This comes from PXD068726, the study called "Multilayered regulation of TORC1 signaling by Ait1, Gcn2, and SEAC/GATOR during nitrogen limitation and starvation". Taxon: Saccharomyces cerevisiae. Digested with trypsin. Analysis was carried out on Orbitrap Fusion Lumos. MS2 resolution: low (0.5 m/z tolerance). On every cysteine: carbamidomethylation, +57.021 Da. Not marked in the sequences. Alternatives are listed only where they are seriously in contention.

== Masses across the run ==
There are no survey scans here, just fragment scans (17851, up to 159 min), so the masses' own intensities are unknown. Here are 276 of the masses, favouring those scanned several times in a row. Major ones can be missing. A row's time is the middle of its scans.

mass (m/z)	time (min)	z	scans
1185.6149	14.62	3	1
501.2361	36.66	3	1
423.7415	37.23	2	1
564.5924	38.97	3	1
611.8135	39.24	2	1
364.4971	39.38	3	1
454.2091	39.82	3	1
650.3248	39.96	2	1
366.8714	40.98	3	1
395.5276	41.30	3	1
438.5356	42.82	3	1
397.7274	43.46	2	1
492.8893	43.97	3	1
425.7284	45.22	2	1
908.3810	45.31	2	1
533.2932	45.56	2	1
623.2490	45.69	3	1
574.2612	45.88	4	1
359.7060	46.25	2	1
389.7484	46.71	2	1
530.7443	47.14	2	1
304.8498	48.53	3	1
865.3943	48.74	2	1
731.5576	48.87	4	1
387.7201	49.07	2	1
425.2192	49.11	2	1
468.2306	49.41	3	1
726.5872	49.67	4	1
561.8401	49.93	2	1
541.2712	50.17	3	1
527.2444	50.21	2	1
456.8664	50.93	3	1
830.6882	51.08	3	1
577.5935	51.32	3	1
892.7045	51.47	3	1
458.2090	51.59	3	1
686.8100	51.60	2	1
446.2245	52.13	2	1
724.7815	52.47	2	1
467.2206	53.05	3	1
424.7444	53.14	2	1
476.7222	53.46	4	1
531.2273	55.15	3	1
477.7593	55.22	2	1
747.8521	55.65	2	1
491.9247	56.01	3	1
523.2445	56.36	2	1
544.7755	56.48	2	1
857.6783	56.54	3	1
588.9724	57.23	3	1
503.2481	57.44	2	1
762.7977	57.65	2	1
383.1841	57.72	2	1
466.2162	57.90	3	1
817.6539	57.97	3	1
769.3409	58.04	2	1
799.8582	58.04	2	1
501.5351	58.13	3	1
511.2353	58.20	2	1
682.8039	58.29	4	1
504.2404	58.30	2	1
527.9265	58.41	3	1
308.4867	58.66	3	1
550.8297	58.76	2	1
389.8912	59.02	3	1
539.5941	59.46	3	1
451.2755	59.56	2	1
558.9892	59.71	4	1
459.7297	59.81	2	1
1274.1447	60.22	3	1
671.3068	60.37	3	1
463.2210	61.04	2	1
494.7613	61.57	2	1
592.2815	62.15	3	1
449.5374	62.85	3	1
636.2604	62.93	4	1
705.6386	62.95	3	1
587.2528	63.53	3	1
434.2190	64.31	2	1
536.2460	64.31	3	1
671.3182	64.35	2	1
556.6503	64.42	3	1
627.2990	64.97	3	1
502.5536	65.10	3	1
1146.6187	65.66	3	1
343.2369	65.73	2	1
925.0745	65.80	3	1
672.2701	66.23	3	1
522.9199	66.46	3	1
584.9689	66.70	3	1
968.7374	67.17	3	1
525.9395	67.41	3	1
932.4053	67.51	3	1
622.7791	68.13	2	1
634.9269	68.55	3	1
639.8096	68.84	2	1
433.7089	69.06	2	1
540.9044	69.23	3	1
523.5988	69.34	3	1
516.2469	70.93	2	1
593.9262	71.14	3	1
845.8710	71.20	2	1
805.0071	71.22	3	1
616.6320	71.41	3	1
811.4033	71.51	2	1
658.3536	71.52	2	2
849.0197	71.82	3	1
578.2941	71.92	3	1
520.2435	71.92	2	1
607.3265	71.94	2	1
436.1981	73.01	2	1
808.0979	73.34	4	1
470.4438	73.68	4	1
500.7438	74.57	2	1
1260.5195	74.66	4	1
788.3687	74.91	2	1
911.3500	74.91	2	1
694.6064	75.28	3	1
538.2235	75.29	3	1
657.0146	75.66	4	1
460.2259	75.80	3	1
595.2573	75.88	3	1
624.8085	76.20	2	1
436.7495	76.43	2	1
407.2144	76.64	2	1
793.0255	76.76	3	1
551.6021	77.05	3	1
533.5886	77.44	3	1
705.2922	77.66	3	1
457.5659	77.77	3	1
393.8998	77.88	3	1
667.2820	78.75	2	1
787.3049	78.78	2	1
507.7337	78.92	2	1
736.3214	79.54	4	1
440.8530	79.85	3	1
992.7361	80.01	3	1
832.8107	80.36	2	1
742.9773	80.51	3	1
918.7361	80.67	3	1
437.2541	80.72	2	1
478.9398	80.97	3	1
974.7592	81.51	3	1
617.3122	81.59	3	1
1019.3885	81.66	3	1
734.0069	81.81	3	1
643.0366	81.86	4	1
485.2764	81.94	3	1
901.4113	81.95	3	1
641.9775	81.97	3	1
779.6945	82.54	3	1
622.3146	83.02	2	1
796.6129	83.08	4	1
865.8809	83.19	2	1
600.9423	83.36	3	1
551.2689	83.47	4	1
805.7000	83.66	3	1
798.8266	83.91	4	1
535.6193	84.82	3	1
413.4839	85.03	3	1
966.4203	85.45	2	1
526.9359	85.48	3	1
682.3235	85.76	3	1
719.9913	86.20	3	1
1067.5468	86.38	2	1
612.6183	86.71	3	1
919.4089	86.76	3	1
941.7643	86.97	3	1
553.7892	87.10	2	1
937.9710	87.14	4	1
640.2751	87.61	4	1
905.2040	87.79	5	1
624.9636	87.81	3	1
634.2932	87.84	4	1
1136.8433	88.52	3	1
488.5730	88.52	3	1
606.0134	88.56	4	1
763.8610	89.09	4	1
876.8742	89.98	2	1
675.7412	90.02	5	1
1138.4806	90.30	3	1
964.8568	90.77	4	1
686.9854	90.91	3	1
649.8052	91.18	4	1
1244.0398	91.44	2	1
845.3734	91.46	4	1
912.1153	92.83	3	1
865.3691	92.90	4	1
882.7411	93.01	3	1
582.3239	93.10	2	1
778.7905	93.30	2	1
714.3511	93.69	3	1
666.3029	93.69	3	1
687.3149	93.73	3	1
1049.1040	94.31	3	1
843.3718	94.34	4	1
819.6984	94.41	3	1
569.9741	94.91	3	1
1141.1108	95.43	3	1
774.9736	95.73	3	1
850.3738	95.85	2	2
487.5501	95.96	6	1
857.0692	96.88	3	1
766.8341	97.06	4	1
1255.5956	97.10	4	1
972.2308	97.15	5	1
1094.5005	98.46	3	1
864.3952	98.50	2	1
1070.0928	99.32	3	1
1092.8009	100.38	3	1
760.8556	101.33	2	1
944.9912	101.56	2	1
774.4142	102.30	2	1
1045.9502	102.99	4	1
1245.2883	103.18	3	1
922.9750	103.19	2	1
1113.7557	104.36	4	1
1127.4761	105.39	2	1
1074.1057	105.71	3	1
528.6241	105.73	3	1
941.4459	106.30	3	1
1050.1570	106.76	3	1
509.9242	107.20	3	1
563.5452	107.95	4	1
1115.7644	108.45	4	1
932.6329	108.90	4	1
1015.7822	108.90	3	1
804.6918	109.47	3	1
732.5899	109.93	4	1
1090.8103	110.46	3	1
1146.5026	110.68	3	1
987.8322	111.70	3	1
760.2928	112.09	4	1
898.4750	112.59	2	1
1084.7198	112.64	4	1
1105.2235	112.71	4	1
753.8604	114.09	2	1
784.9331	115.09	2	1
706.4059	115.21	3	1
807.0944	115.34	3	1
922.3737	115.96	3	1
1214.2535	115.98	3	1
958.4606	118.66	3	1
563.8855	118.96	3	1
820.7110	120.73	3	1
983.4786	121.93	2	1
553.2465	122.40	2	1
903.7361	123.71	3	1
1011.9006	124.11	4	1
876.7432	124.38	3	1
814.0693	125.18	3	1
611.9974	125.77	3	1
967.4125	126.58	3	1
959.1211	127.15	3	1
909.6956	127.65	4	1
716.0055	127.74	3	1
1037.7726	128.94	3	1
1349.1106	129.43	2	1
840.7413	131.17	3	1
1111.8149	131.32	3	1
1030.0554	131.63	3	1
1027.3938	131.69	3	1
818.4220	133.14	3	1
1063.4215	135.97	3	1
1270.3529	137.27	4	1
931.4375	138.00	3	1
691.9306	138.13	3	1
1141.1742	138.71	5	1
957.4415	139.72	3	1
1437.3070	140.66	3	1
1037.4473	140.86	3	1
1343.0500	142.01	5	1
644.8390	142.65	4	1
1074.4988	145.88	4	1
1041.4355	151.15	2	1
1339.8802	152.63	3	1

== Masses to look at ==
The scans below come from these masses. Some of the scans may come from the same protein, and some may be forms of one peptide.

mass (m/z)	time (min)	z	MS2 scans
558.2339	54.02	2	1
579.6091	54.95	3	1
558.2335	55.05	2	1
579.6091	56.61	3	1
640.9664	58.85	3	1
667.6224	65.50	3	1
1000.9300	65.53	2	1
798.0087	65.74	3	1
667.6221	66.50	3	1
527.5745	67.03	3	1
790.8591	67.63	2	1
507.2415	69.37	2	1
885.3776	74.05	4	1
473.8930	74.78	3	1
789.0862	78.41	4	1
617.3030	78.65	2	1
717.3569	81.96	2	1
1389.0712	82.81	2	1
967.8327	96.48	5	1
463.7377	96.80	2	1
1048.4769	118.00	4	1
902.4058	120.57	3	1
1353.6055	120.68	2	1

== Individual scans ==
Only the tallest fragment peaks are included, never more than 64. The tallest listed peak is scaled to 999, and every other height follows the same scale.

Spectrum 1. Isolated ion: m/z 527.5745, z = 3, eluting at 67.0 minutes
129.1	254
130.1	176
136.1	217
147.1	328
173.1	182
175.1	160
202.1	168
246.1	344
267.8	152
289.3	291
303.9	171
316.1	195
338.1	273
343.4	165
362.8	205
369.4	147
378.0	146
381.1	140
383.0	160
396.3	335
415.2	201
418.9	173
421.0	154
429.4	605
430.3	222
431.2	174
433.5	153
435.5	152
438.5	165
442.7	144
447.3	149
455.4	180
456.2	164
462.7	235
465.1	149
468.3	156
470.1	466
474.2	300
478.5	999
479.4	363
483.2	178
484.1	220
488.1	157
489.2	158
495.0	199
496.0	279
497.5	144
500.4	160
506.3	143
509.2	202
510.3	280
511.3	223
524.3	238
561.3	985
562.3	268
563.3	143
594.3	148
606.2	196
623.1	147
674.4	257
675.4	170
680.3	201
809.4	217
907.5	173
Candidates:
  S[+79.9663]TTHDVGEISNNVK, about even, 50%
  ST[+79.9663]THDVGEISNNVK, less likely, 25%
  STT[+79.9663]HDVGEISNNVK, less likely, 20%
The peaks do not settle the modification site.
From: Myosin tail region-interacting protein MTI1 (BBC1, P47068)
Fragment matches, taking the likeliest candidate: 147.1 y1; 246.1 y2; 474.2 y4; 561.3 y5; 674.4 y6; 606.2 y11²⁺; 129.1 y1-H2O; 524.3 b5-H3PO4; 680.3 b7-H3PO4; 495.0 p-H3PO4³⁺

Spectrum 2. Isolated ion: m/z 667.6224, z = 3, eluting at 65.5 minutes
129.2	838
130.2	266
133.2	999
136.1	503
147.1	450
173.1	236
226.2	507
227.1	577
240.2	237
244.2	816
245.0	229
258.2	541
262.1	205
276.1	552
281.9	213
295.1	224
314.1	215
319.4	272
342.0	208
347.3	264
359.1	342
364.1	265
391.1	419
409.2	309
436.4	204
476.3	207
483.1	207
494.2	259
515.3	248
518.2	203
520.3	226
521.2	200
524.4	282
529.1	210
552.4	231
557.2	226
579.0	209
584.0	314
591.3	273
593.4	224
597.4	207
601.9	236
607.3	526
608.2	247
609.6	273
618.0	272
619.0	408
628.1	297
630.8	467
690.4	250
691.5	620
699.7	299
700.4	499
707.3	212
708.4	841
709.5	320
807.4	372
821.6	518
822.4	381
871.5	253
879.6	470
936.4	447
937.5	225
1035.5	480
Candidates:
  DQDQSS[+79.9663]PKVEVTSEDEK, highly likely, 90%
  DQDQS[+79.9663]SPKVEVTSEDEK, less likely, 10%
The peaks do not settle the modification site.
From: 3-isopropylmalate dehydratase (LEU1, P07264)
Fragment matches, taking the likeliest candidate: 147.1 y1; 276.1 y2; 391.1 y3; 520.3 y4; 607.3 y5; 708.4 y6; 807.4 y7; 936.4 y8; 1035.5 y9; 518.2 y9²⁺; 630.8 y11²⁺; 879.6 y15²⁺; 244.2 b2; 359.1 b3; 129.2 y1-H2O; 690.4 y6-H2O; 227.1 b2-NH3; 557.2 b5-NH3; 524.4 b9-H2O²⁺; 608.2 y5 isotope; 709.5 y6 isotope; 937.5 y8 isotope

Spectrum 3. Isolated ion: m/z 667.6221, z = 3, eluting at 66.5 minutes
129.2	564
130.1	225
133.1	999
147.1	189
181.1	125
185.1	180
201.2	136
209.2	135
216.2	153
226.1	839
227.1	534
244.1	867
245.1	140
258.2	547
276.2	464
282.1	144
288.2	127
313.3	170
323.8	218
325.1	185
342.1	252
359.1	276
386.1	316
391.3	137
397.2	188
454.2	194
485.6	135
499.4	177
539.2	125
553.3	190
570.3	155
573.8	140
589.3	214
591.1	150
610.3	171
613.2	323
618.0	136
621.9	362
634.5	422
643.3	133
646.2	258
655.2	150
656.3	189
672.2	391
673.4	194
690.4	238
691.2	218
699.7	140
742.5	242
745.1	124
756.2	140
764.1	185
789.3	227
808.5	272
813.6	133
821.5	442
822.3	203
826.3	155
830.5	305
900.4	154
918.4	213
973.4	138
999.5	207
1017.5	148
Same precursor as scan 2. A modification may sit on another residue here, which would move the fragments between the two sites. Shared peaks include that scan's b2, b3, y1, y2 and y3.
Candidates:
  DQDQSSPKVEVTS[+79.9663]EDEK, more likely than not, 80%
  DQDQSSPKVEVT[+79.9663]SEDEK, less likely, 15%
The peaks do not settle the modification site.
From: 3-isopropylmalate dehydratase (LEU1, P07264)
Fragment matches, taking the likeliest candidate: 147.1 y1; 276.2 y2; 391.3 y3; 244.1 b2; 359.1 b3; 129.2 y1-H2O; 589.3 y5-H3PO4; 690.4 y6-H3PO4; 789.3 y7-H3PO4; 918.4 y8-H3PO4; 1017.5 y9-H3PO4; 830.5 y15-H3PO4²⁺; 226.1 b2-H2O; 342.1 b3-NH3; 643.3 b6-H2O; 621.9 y11-H3PO4²⁺ or y10²⁺

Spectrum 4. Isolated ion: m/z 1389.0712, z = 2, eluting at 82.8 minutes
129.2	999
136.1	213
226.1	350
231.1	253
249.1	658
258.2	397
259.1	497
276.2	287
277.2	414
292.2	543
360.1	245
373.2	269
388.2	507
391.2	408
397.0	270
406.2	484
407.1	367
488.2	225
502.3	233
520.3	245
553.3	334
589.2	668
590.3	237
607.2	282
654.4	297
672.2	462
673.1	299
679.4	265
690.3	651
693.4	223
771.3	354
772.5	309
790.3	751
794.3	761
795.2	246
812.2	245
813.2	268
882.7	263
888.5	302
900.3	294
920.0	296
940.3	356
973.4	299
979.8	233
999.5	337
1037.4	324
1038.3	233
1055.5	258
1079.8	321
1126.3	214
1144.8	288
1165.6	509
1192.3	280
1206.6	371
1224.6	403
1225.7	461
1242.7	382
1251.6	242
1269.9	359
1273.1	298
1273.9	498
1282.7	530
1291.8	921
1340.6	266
Against scan 2, this peptide measures about 776.28 Da heavier. Recurring here: that scan's y2, y3 and y4.
Candidates:
  EFEYKDQDQSS[+79.9663]PKVEVTS[+79.9663]EDEK, about even, 60%
  EFEYKDQDQSS[+79.9663]PKVEVT[+79.9663]SEDEK, less likely, 30%
The peaks do not settle the modification site.
From: 3-isopropylmalate dehydratase (LEU1, P07264)
Fragment matches, taking the likeliest candidate: 276.2 y2; 391.2 y3; 520.3 y4; 1340.6 y11; 277.2 b2; 406.2 b3; 812.2 b6; 940.3 b7; 1055.5 b8; 129.2 y1-H2O; 373.2 y3-H2O; 502.3 y4-H2O; 589.2 y5-H3PO4; 690.3 y6-H3PO4; 813.2 y14-H3PO4²⁺; 388.2 b3-H2O; 679.4 b5-H2O; 794.3 b6-H2O; 1037.4 b8-H2O; 249.1 a2; 136.1 imm Y; 590.3 y5-H3PO4 isotope; 795.2 b6-H2O isotope

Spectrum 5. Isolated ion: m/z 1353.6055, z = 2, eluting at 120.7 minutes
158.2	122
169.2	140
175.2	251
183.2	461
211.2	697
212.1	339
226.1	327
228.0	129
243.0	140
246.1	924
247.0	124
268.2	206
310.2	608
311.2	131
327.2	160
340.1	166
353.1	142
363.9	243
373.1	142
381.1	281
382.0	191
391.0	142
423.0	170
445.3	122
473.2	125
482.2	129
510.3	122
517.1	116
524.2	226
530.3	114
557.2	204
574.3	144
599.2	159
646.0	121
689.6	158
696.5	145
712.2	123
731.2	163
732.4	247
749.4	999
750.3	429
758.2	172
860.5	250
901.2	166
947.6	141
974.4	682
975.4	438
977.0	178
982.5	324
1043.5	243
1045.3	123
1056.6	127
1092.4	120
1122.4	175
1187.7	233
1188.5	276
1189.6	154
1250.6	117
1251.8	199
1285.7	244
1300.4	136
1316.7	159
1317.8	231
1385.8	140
Candidates:
  VAPLVYEEENFEGSS[+79.9663]PQPQYDAR at M+1, highly likely, 90%
  VAPLVYEEENFEGS[+79.9663]SPQPQYDAR at M+1, less likely, 5%
The peaks do not settle the modification site.
From: [PSI+] induction protein 2 (PIN2, Q12057)
Fragment matches, taking the likeliest candidate: 175.2 y1; 246.1 y2; 524.2 y4; 749.4 y6; 974.4 y8; 268.2 b3; 158.2 y1-NH3; 860.5 y7-NH3; 1043.5 y9-H3PO4; 1316.7 y12-H3PO4; 732.4 y6-NH3 or y13-H3PO4²⁺; 750.3 y6 isotope; 975.4 y8 isotope

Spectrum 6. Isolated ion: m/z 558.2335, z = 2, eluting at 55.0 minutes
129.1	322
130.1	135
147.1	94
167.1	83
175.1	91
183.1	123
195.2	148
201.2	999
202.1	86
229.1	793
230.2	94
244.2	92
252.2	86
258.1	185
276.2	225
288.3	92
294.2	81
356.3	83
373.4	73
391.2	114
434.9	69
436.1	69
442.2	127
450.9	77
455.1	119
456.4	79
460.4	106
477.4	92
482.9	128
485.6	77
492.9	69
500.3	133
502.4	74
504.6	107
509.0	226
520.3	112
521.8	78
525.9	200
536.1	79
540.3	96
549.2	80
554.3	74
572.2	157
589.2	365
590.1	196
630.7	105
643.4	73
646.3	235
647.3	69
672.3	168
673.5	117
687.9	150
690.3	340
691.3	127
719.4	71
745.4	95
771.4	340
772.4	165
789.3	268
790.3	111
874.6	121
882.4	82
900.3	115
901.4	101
Relative to scan 2, the neutral mass is about 885.39 Da lighter. Shared peaks include scan 2's y1, y2, y3 and y4.
Candidates:
  VEVTS[+79.9663]EDEK, highly likely, 85%
  VEVT[+79.9663]SEDEK, less likely, 10%
The peaks do not settle the modification site.
From: 3-isopropylmalate dehydratase (LEU1, P07264)
Fragment matches, taking the likeliest candidate: 147.1 y1; 276.2 y2; 391.2 y3; 520.3 y4; 229.1 b2; 129.1 y1-H2O; 258.1 y2-H2O; 502.4 y4-H2O; 589.2 y5-H3PO4; 690.3 y6-H3PO4; 789.3 y7-H3PO4; 201.2 a2; 549.2 p-H2O²⁺; 691.3 y6-H3PO4 isotope; 790.3 y7-H3PO4 isotope

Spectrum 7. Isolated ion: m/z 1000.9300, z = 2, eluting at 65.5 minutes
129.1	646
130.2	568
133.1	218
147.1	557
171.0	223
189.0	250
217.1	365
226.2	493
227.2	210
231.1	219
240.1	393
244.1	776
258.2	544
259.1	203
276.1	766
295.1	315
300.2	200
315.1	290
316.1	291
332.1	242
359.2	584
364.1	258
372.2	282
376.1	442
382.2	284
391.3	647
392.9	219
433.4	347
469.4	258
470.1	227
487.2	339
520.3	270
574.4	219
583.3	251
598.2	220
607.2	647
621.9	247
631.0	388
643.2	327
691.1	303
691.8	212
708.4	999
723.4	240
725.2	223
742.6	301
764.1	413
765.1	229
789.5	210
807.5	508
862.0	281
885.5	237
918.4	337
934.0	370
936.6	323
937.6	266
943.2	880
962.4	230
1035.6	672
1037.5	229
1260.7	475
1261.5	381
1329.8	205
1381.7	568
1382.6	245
Same neutral mass as scan 2, at another charge and at about the same time. Recurring here: scan 2's y3, y4, y5, y6, y7, y8, y9 and y11²⁺.
Candidates:
  DQDQSS[+79.9663]PKVEVTSEDEK, highly likely, 95%
From: 3-isopropylmalate dehydratase (LEU1, P07264)
Fragment matches: 147.1 y1; 276.1 y2; 391.3 y3; 520.3 y4; 607.2 y5; 708.4 y6; 807.5 y7; 936.6 y8; 1035.6 y9; 1260.7 y11; 631.0 y11²⁺; 244.1 b2; 359.2 b3; 487.2 b4; 129.1 y1-H2O; 621.9 y11-H2O²⁺; 1329.8 y12-H3PO4; 226.2 b2-H2O; 470.1 b4-NH3; 643.2 b6-H3PO4; 723.4 b6-H2O; 1037.5 a9; 598.2 b11-H3PO4²⁺ or b10²⁺; 1261.5 y11 isotope

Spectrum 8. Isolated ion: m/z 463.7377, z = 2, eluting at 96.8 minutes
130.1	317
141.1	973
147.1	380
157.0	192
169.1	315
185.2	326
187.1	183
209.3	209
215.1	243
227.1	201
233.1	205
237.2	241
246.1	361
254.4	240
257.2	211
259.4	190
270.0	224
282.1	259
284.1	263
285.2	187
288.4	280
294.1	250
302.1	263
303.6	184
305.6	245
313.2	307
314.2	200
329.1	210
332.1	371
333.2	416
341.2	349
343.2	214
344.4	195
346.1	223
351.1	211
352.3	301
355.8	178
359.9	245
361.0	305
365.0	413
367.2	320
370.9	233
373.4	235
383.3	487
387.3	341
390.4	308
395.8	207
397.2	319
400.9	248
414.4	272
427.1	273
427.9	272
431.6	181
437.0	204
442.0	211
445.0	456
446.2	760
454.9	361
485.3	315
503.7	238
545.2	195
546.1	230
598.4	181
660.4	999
Candidates:
  S[+79.9663]VDVLSVK, highly likely, 95%
From: Protein COS6 (COS6, P53344)
Fragment matches: 147.1 y1; 246.1 y2; 333.2 y3; 446.2 y4; 545.2 y5; 660.4 y6; 169.1 b2-H3PO4; 284.1 b3-H3PO4; 454.9 p-H2O²⁺

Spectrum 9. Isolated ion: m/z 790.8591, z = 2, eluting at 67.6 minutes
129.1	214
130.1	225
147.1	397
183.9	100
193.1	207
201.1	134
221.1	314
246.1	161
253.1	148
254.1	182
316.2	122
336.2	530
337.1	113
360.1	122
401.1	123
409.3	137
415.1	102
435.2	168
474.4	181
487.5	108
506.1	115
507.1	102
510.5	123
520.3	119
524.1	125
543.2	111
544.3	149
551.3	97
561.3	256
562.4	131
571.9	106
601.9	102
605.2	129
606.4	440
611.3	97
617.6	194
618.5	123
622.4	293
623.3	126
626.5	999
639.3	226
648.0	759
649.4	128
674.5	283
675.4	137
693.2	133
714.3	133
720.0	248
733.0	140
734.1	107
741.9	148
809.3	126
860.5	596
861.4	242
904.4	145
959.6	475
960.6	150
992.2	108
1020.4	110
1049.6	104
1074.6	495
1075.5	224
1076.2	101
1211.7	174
Candidates:
  S[+79.9663]TTHDVGEISNNVK, about even, 40%
  ST[+79.9663]THDVGEISNNVK, about even, 40%
  STT[+79.9663]HDVGEISNNVK, less likely, 15%
The peaks do not settle the modification site.
From: Myosin tail region-interacting protein MTI1 (BBC1, P47068)
Fragment matches, taking the likeliest candidate: 147.1 y1; 246.1 y2; 360.1 y3; 474.4 y4; 561.3 y5; 674.5 y6; 860.5 y8; 959.6 y9; 1074.6 y10; 1211.7 y11; 606.4 y11²⁺; 622.4 b5; 1020.4 b9; 129.1 y1-H2O; 130.1 y1-NH3; 544.3 y5-NH3; 648.0 y12-H2O²⁺; 409.3 b4-H3PO4; 809.3 b8-H3PO4; 741.9 p-H3PO4²⁺; 675.4 y6 isotope; 861.4 y8 isotope; 960.6 y9 isotope; 1075.5 y10 isotope

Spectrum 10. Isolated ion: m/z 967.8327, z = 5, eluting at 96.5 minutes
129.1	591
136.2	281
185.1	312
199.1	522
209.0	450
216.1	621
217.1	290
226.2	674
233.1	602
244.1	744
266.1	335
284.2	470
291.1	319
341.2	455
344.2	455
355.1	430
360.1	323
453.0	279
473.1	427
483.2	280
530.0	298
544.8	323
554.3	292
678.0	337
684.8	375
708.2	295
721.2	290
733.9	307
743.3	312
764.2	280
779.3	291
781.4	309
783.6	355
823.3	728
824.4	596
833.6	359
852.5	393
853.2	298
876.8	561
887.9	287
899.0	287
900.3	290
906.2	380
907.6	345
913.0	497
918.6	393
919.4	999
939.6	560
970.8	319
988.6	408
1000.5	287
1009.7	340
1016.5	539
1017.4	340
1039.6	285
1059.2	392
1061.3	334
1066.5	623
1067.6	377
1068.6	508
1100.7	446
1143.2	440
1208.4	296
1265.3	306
Candidates:
  NEPYTETEEAEENEKTEPKPEFT[+79.9663]PETEHNEEPQMELLAHK at M+1, about even, 45%
  NEPYTETEEAEENEKT[+79.9663]EPKPEFTPETEHNEEPQMELLAHK at M+1, less likely, 15%
  NEPYTET[+79.9663]EEAEENEKTEPKPEFTPETEHNEEPQMELLAHK at M+1, less likely, 10%
  NEPYT[+79.9663]ETEEAEENEKTEPKPEFTPETEHNEEPQMELLAHK at M+1, less likely, 5%
The peaks do not settle the modification site.
From: Myosin tail region-interacting protein MTI1 (BBC1, P47068), if the peptide is right
Fragment matches, taking the likeliest candidate: 284.2 y2; 355.1 y3; 1066.5 y9; 244.1 b2; 341.2 b3; 129.1 y1-H2O; 216.1 a2; 136.2 imm Y; 1067.6 y9 isotope

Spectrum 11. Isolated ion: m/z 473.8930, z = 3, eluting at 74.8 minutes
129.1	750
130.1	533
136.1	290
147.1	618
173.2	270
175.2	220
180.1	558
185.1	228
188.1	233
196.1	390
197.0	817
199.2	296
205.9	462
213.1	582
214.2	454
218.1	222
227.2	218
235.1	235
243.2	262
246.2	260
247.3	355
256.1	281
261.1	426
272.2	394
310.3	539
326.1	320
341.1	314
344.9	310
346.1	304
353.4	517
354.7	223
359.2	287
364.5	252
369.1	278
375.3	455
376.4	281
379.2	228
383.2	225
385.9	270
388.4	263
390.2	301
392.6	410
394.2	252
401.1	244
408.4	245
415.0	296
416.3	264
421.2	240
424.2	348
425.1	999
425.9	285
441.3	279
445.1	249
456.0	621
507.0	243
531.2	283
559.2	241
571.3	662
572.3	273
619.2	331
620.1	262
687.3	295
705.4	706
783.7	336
Candidates:
  DRS[+79.9663]PTPDPDIVK, highly likely, 95%
From: Protein BRE4 (BRE4, Q07660)
Fragment matches: 147.1 y1; 246.2 y2; 359.2 y3; 571.3 y5; 392.6 y7²⁺; 272.2 b2; 425.1 b7²⁺; 531.2 b9²⁺; 129.1 y1-H2O; 421.2 b3-H2O; 416.3 b7-H2O²⁺; 341.1 b3-H3PO4 or y3-H2O; 441.3 p-H3PO4³⁺; 572.3 y5 isotope

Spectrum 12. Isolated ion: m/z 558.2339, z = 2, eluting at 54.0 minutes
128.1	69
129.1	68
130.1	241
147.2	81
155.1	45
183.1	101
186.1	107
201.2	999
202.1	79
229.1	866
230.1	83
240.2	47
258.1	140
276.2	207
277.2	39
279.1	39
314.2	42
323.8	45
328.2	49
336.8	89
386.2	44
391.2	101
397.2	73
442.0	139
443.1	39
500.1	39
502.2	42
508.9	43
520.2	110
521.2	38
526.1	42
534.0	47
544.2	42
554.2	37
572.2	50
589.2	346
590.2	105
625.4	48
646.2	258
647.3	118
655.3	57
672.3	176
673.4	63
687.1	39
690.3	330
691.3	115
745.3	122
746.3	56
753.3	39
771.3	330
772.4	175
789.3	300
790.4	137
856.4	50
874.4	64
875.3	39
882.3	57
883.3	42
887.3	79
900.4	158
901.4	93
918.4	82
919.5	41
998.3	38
The same precursor as scan 6. The peaks in common include scan 6's b2, y1, y2, y3 and y4.
Candidates:
  VEVTS[+79.9663]EDEK, almost certain, 98%
From: 3-isopropylmalate dehydratase (LEU1, P07264)
Fragment matches: 147.2 y1; 276.2 y2; 391.2 y3; 520.2 y4; 687.1 y5; 887.3 y7; 508.9 y8²⁺; 229.1 b2; 328.2 b3; 130.1 y1-NH3; 258.1 y2-H2O; 502.2 y4-H2O; 589.2 y5-H3PO4; 690.3 y6-H3PO4; 771.3 y6-NH3; 789.3 y7-H3PO4; 918.4 y8-H3PO4; 998.3 y8-H2O; 201.2 a2; 521.2 y4 isotope; 590.2 y5-H3PO4 isotope; 691.3 y6-H3PO4 isotope; 772.4 y6-NH3 isotope; 790.4 y7-H3PO4 isotope; 919.5 y8-H3PO4 isotope

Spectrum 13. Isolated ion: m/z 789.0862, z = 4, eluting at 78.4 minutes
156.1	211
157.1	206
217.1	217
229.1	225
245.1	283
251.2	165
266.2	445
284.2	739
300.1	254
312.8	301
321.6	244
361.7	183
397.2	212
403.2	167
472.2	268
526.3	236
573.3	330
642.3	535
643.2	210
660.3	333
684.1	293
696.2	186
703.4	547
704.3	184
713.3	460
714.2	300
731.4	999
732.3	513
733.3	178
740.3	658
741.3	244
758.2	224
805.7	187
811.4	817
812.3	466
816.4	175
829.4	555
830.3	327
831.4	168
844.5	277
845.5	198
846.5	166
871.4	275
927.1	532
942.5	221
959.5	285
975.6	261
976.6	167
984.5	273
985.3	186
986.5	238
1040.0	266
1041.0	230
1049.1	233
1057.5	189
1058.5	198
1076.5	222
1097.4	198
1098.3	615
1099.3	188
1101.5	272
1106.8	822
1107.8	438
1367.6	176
Candidates:
  RVFS[+79.9663]TSAIDEDNENEHQDDTEDQ[+0.9840]IHK, highly likely, 90%
From: Sterol esterase TGL1 (TGL1, P34163)
Fragment matches: 284.2 y2; 397.2 y3; 526.3 y4; 871.4 y7; 986.5 y8; 1101.5 y9; 684.1 y11²⁺; 927.1 y15²⁺; 984.5 y16²⁺; 1049.1 y17²⁺; 1106.8 y18²⁺; 403.2 b3; 758.2 b6; 829.4 b7; 942.5 b8; 1057.5 b9; 266.2 y2-H2O; 1040.0 y17-H2O²⁺; 573.3 b5-H3PO4; 660.3 b6-H3PO4; 740.3 b6-H2O; 731.4 b7-H3PO4; 811.4 b7-H2O; 844.5 b8-H3PO4; 959.5 b9-H3PO4; 472.2 b4-H3PO4 or b8²⁺; 805.7 y13²⁺ or b21-H3PO4³⁺; 732.3 b7-H3PO4 isotope; 741.3 b6-H2O isotope; 812.3 b7-H2O isotope; 830.3 b7 isotope

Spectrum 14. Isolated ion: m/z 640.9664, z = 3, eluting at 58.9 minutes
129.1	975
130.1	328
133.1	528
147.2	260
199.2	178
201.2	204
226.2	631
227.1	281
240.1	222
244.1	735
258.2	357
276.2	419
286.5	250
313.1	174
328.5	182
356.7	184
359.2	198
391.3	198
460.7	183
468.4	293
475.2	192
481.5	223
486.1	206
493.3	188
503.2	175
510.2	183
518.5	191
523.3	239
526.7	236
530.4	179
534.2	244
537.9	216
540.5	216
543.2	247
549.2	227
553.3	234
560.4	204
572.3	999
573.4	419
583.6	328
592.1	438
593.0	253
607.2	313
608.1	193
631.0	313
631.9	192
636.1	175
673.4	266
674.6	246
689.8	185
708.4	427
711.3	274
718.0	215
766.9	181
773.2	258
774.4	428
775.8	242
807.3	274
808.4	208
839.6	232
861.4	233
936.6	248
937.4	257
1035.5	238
Against scan 2, this peptide measures about 79.97 Da lighter. The peaks in common include that scan's y3, y5, y6, y7, y8, y9, y9²⁺ and y11²⁺. Shifted by that mass, divided by the ion's charge: scan 2's y15²⁺ to 839.6.
Candidates:
  DQDQSSPKVEVTSEDEK, almost certain, 99%
From: 3-isopropylmalate dehydratase (LEU1, P07264)
Fragment matches: 147.2 y1; 276.2 y2; 391.3 y3; 607.2 y5; 708.4 y6; 807.3 y7; 936.6 y8; 1035.5 y9; 518.5 y9²⁺; 631.0 y11²⁺; 718.0 y13²⁺; 839.6 y15²⁺; 244.1 b2; 359.2 b3; 493.3 b9²⁺; 129.1 y1-H2O; 258.2 y2-H2O; 503.2 y4-NH3

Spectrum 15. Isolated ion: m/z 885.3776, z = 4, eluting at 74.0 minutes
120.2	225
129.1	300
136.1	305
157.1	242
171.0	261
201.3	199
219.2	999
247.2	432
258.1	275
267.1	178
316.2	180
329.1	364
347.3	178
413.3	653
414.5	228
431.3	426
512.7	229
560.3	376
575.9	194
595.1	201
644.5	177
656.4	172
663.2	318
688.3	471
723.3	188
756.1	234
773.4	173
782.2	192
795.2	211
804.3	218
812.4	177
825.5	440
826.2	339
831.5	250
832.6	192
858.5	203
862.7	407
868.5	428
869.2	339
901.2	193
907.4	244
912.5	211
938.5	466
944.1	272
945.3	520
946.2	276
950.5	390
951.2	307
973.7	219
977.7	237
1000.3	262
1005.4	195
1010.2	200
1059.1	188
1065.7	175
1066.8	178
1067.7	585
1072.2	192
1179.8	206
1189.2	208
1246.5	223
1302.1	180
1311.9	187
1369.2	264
Candidates:
  VFSTSAIDEDNENEHQDDT[+79.9663]EDQ[+0.9840]IHKEQQR, more likely than not, 80%
From: Sterol esterase TGL1 (TGL1, P34163), if the peptide is right
Fragment matches: 431.3 y3; 560.3 y4; 688.3 y5; 825.5 y6; 938.5 y7; 1067.7 y8; 656.4 y10²⁺; 1059.1 y16²⁺; 247.2 b2; 950.5 b9; 157.1 y1-H2O; 1010.2 y16-H3PO4²⁺; 316.2 b3-H2O; 219.2 a2; 413.3 y6²⁺ or y3-H2O; 120.2 imm F

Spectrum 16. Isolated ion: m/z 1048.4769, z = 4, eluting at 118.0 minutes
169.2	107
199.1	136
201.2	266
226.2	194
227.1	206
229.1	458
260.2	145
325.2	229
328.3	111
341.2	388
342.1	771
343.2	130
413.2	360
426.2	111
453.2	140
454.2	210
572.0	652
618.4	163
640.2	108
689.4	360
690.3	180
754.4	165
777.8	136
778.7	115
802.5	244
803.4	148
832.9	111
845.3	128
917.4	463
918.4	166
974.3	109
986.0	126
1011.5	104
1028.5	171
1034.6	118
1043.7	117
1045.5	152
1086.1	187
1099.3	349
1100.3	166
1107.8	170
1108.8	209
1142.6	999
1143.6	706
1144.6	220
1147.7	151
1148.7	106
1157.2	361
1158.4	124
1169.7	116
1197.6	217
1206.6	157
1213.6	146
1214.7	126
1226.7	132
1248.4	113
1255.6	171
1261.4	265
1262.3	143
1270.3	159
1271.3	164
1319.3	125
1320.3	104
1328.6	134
Candidates:
  VEVTS[+79.9663]EDEKELESAAYDHAEPVQPEDAPQDIANDELK, about even, 40%
  VEVTSEDEKELES[+79.9663]AAYDHAEPVQPEDAPQDIANDELK, less likely, 30%
  VEVT[+79.9663]SEDEKELESAAYDHAEPVQPEDAPQDIANDELK, less likely, 20%
The peaks do not settle the modification site.
From: 3-isopropylmalate dehydratase (LEU1, P07264)
Fragment matches, taking the likeliest candidate: 260.2 y2; 618.4 y5; 689.4 y6; 802.5 y7; 917.4 y8; 1045.5 y9; 1142.6 y10; 572.0 y10²⁺; 1213.6 y11; 1328.6 y12; 1108.8 y20²⁺; 229.1 b2; 328.3 b3; 1157.2 b20²⁺; 1028.5 y9-NH3; 1270.3 b23-H3PO4²⁺; 201.2 a2; 777.8 y14²⁺ or y21³⁺; 690.3 y6 isotope; 803.4 y7 isotope; 918.4 y8 isotope; 1143.6 y10 isotope; 1214.7 y11 isotope

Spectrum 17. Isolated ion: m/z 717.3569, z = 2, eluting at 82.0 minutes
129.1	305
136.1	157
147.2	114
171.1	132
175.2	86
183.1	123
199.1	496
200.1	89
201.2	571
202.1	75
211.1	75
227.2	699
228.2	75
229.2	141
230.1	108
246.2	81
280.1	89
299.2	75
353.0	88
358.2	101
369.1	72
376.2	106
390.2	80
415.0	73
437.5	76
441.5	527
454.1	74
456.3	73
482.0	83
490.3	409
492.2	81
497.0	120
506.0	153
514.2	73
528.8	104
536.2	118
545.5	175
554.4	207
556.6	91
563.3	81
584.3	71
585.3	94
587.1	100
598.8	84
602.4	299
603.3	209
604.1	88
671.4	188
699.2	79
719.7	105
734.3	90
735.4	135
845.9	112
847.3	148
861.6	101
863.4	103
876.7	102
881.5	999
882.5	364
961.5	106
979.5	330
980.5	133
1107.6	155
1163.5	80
Candidates:
  DLPEPIS[+79.9663]PETKK, highly likely, 95%
From: Myosin tail region-interacting protein MTI1 (BBC1, P47068)
Fragment matches: 147.2 y1; 376.2 y3; 602.4 y5; 882.5 y7; 979.5 y8; 490.3 y8²⁺; 229.2 b2; 129.1 y1-H2O; 358.2 y3-H2O; 584.3 y5-H2O; 585.3 y5-NH3; 671.4 y6-H3PO4; 881.5 y8-H3PO4; 961.5 y8-H2O; 506.0 y9-H3PO4²⁺; 1107.6 y10-H3PO4; 211.1 b2-H2O; 734.3 b7-H3PO4; 201.2 a2; 441.5 y8-H3PO4²⁺ or y7²⁺; 980.5 y8 isotope

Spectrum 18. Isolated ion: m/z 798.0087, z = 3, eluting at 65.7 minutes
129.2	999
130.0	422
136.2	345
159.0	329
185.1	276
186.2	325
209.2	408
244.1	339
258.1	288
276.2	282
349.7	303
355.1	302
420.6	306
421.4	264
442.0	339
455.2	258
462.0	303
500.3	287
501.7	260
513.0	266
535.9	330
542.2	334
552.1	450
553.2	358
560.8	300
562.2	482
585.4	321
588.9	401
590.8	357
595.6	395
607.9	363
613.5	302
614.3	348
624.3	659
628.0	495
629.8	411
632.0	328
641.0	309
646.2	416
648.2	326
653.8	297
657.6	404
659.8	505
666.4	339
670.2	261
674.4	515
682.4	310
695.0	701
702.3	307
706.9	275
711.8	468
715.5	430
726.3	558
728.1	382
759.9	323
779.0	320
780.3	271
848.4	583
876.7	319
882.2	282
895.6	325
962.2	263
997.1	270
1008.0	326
Candidates:
  SAVNKNEPY[+79.9663]TETEEAEENEK at M+1, more likely than not, 70%
  SAVNKNEPYT[+79.9663]ETEEAEENEK at M+1, less likely, 10%
  SAVNKNEPYTET[+79.9663]EEAEENEK at M+1, less likely, 5%
The peaks do not settle the modification site.
From: Myosin tail region-interacting protein MTI1 (BBC1, P47068)
Fragment matches, taking the likeliest candidate: 276.2 y2; 648.2 y5; 848.4 y7; 159.0 b2; 258.1 b3; 500.3 b5; 614.3 b6; 657.6 b11²⁺

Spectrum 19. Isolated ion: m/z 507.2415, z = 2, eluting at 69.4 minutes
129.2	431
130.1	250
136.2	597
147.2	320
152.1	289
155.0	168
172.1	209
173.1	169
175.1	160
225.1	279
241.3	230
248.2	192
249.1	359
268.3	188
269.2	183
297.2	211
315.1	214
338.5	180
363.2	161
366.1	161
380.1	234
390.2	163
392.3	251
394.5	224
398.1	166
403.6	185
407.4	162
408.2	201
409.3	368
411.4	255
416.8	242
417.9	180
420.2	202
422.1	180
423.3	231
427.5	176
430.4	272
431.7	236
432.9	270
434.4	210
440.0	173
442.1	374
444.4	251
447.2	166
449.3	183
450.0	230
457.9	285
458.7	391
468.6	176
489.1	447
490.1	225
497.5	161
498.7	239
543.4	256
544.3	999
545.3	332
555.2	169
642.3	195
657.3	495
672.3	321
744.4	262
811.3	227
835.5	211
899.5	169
Candidates:
  NGSINS[+79.9663]LTK, more likely than not, 65%
  NGSINSLT[+79.9663]K, less likely, 20%
  NGS[+79.9663]INSLTK, less likely, 15%
The peaks do not settle the modification site.
From: Myosin tail region-interacting protein MTI1 (BBC1, P47068)
Fragment matches, taking the likeliest candidate: 147.2 y1; 248.2 y2; 642.3 y5; 899.5 y8; 172.1 b2; 129.2 y1-H2O; 430.4 y4-H3PO4; 544.3 y5-H3PO4; 657.3 y6-H3PO4; 744.4 y7-H3PO4; 155.0 b2-NH3; 555.2 b6-H3PO4; 458.7 p-H3PO4²⁺; 545.3 y5-H3PO4 isotope

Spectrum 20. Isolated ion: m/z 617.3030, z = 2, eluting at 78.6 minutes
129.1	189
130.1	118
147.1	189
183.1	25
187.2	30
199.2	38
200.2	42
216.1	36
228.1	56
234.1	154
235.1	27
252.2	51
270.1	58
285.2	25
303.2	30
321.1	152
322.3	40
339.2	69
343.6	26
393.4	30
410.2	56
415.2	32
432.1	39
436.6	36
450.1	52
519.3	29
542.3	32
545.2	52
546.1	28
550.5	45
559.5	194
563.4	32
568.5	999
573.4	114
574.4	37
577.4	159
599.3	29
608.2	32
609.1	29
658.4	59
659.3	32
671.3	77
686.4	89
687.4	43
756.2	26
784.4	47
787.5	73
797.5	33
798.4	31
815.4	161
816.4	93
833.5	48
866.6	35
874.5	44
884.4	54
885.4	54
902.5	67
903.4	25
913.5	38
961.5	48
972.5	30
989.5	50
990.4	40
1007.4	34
Candidates:
  RLS[+79.9663]AYLESSK, almost certain, 99%
From: Sterol esterase TGL1 (TGL1, P34163)
Fragment matches: 147.1 y1; 234.1 y2; 321.1 y3; 450.1 y4; 563.4 y5; 270.1 b2; 671.3 b5; 784.4 b6; 913.5 b7; 216.1 y2-H2O; 303.2 y3-H2O; 432.1 y4-H2O; 252.2 b2-H2O; 339.2 b3-H3PO4; 410.2 b4-H3PO4; 573.4 b5-H3PO4; 686.4 b6-H3PO4; 815.4 b7-H3PO4; 902.5 b8-H3PO4; 989.5 b9-H3PO4; 885.4 a7; 129.1 a1 or y1-H2O; 568.5 p-H3PO4²⁺; 574.4 b5-H3PO4 isotope; 687.4 b6-H3PO4 isotope; 816.4 b7-H3PO4 isotope; 903.4 b8-H3PO4 isotope

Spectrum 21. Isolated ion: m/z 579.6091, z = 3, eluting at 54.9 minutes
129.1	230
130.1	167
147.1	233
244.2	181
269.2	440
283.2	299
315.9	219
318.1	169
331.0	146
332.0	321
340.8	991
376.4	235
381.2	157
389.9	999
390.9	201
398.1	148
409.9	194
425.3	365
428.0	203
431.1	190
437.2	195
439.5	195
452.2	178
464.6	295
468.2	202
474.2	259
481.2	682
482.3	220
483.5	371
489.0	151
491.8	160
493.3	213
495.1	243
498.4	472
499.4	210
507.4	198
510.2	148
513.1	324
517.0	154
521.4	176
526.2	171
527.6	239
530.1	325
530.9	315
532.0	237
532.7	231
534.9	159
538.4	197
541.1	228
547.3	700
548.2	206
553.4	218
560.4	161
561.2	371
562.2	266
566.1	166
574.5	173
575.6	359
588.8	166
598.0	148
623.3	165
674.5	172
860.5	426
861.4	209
Candidates:
  RST[+79.9663]THDVGEISNNVK, about even, 45%
  RSTT[+79.9663]HDVGEISNNVK, less likely, 35%
  RS[+79.9663]TTHDVGEISNNVK, less likely, 20%
The peaks do not settle the modification site.
From: Myosin tail region-interacting protein MTI1 (BBC1, P47068)
Fragment matches, taking the likeliest candidate: 147.1 y1; 474.2 y4; 561.2 y5; 674.5 y6; 860.5 y8; 244.2 b2; 425.3 b3; 526.2 b4; 332.0 b5²⁺; 389.9 b6²⁺; 439.5 b7²⁺; 588.8 b10²⁺; 283.2 b5-H3PO4²⁺; 340.8 b6-H3PO4²⁺; 483.5 b9-H3PO4²⁺; 129.1 a1 or y1-H2O; 547.3 p-H3PO4³⁺; 861.4 y8 isotope

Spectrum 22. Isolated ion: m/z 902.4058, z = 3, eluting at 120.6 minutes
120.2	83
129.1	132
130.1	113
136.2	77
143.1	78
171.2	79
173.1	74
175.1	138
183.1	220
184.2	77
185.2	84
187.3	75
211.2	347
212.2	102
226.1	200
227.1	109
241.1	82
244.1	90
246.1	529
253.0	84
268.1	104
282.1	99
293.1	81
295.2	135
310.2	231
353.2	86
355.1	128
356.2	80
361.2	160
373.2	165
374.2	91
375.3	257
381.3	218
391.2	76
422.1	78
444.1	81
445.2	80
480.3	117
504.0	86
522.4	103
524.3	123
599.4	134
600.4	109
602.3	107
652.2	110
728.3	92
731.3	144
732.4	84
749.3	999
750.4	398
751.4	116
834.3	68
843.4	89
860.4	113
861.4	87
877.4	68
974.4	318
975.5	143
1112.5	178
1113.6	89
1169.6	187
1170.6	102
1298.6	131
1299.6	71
Candidates:
  VAPLVYEEENFEGSS[+79.9663]PQPQYDAR, highly likely, 85%
  VAPLVYEEENFEGS[+79.9663]SPQPQYDAR, less likely, 10%
The peaks do not settle the modification site.
From: [PSI+] induction protein 2 (PIN2, Q12057)
Fragment matches, taking the likeliest candidate: 175.1 y1; 246.1 y2; 361.2 y3; 524.3 y4; 652.2 y5; 749.3 y6; 375.3 y6²⁺; 877.4 y7; 974.4 y8; 171.2 b2; 268.1 b3; 381.3 b4; 480.3 b5; 860.4 y7-NH3; 522.4 y9-H3PO4²⁺; 143.1 a2; 353.2 a4; 136.2 imm Y; 750.4 y6 isotope; 975.5 y8 isotope

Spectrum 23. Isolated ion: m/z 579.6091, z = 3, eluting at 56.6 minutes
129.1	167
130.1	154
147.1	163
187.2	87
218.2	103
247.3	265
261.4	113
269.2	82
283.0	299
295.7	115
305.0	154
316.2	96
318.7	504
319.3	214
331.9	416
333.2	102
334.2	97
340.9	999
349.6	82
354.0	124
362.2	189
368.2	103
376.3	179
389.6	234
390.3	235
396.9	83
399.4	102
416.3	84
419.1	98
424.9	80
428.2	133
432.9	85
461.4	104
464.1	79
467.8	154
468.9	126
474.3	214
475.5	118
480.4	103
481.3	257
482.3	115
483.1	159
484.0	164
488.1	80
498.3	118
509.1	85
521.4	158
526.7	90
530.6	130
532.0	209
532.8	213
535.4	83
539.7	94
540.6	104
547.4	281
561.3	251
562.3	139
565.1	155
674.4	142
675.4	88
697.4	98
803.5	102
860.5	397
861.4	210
Candidates:
  RS[+79.9663]TTHDVGEISNNVK, about even, 40%
  RST[+79.9663]THDVGEISNNVK, less likely, 30%
  RSTT[+79.9663]HDVGEISNNVK, less likely, 25%
The peaks do not settle the modification site.
From: Myosin tail region-interacting protein MTI1 (BBC1, P47068)
Fragment matches, taking the likeliest candidate: 147.1 y1; 474.3 y4; 561.3 y5; 674.4 y6; 803.5 y7; 860.5 y8; 480.4 y9²⁺; 424.9 b3; 331.9 b5²⁺; 467.8 b8²⁺; 428.2 b4-H3PO4; 340.9 b6-H3PO4²⁺; 697.4 b13-H3PO4²⁺; 129.1 a1 or y1-H2O; 861.4 y8 isotope

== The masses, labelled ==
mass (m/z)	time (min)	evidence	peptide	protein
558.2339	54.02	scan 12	VEVTS[+79.9663]EDEK	LEU1
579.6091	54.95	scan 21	RST[+79.9663]THDVGEISNNVK (site uncertain)	BBC1
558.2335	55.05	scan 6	VEVTS[+79.9663]EDEK (site uncertain)	LEU1
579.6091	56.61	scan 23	RS[+79.9663]TTHDVGEISNNVK (site uncertain)	BBC1
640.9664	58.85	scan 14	DQDQSSPKVEVTSEDEK	LEU1
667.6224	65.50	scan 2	DQDQSS[+79.9663]PKVEVTSEDEK (site uncertain)	LEU1
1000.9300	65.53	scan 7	DQDQSS[+79.9663]PKVEVTSEDEK	LEU1
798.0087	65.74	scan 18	SAVNKNEPY[+79.9663]TETEEAEENEK at M+1 (site uncertain)	BBC1
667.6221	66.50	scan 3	DQDQSSPKVEVTS[+79.9663]EDEK (site uncertain)	LEU1
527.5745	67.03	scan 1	S[+79.9663]TTHDVGEISNNVK (site uncertain)	BBC1
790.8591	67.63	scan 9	S[+79.9663]TTHDVGEISNNVK (site uncertain)	BBC1
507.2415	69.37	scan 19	NGSINS[+79.9663]LTK (site uncertain)	BBC1
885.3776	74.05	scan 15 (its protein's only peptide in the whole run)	VFSTSAIDEDNENEHQDDT[+79.9663]EDQ[+0.9840]IHKEQQR (uncertain)	TGL1, if the peptide is right (rests on one peptide)
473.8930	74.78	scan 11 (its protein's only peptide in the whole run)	DRS[+79.9663]PTPDPDIVK	BRE4 (rests on one peptide)
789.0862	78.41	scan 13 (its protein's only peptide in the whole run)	RVFS[+79.9663]TSAIDEDNENEHQDDTEDQ[+0.9840]IHK	TGL1 (rests on one peptide)
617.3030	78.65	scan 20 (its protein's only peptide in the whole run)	RLS[+79.9663]AYLESSK	TGL1 (rests on one peptide)
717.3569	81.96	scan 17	DLPEPIS[+79.9663]PETKK	BBC1
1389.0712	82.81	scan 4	EFEYKDQDQSS[+79.9663]PKVEVTS[+79.9663]EDEK (site uncertain)	LEU1
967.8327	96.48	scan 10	NEPYTETEEAEENEKTEPKPEFT[+79.9663]PETEHNEEPQMELLAHK at M+1 (only a guess)	BBC1, if the peptide is right
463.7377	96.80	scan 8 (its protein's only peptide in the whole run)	S[+79.9663]VDVLSVK	COS6 (rests on one peptide)
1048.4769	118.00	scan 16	VEVTS[+79.9663]EDEKELESAAYDHAEPVQPEDAPQDIANDELK (site uncertain)	LEU1
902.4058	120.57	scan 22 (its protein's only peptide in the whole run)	VAPLVYEEENFEGSS[+79.9663]PQPQYDAR (site uncertain)	PIN2 (rests on one peptide)
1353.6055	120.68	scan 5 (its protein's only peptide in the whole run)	VAPLVYEEENFEGSS[+79.9663]PQPQYDAR at M+1 (site uncertain)	PIN2 (rests on one peptide)

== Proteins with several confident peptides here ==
- Scans 1, 9, 17, 18, 19, 21 and 23: 5 peptides of Myosin tail region-interacting protein MTI1 (BBC1, P47068). These scans cover residues 97-108, 295-314, 629-637 and 892-906 of its 1157 residues. Scan 10 may belong here too.
- Scans 2, 3, 4, 6, 7, 12, 14 and 16: 4 peptides of 3-isopropylmalate dehydratase (LEU1, P07264). These scans cover residues 478-527 of its 779 residues.
- Scans 13 and 20: 2 peptides of Sterol esterase TGL1 (TGL1, P34163). These scans cover residues 489-514 and 519-528 of its 548 residues. Scan 15 may belong here too.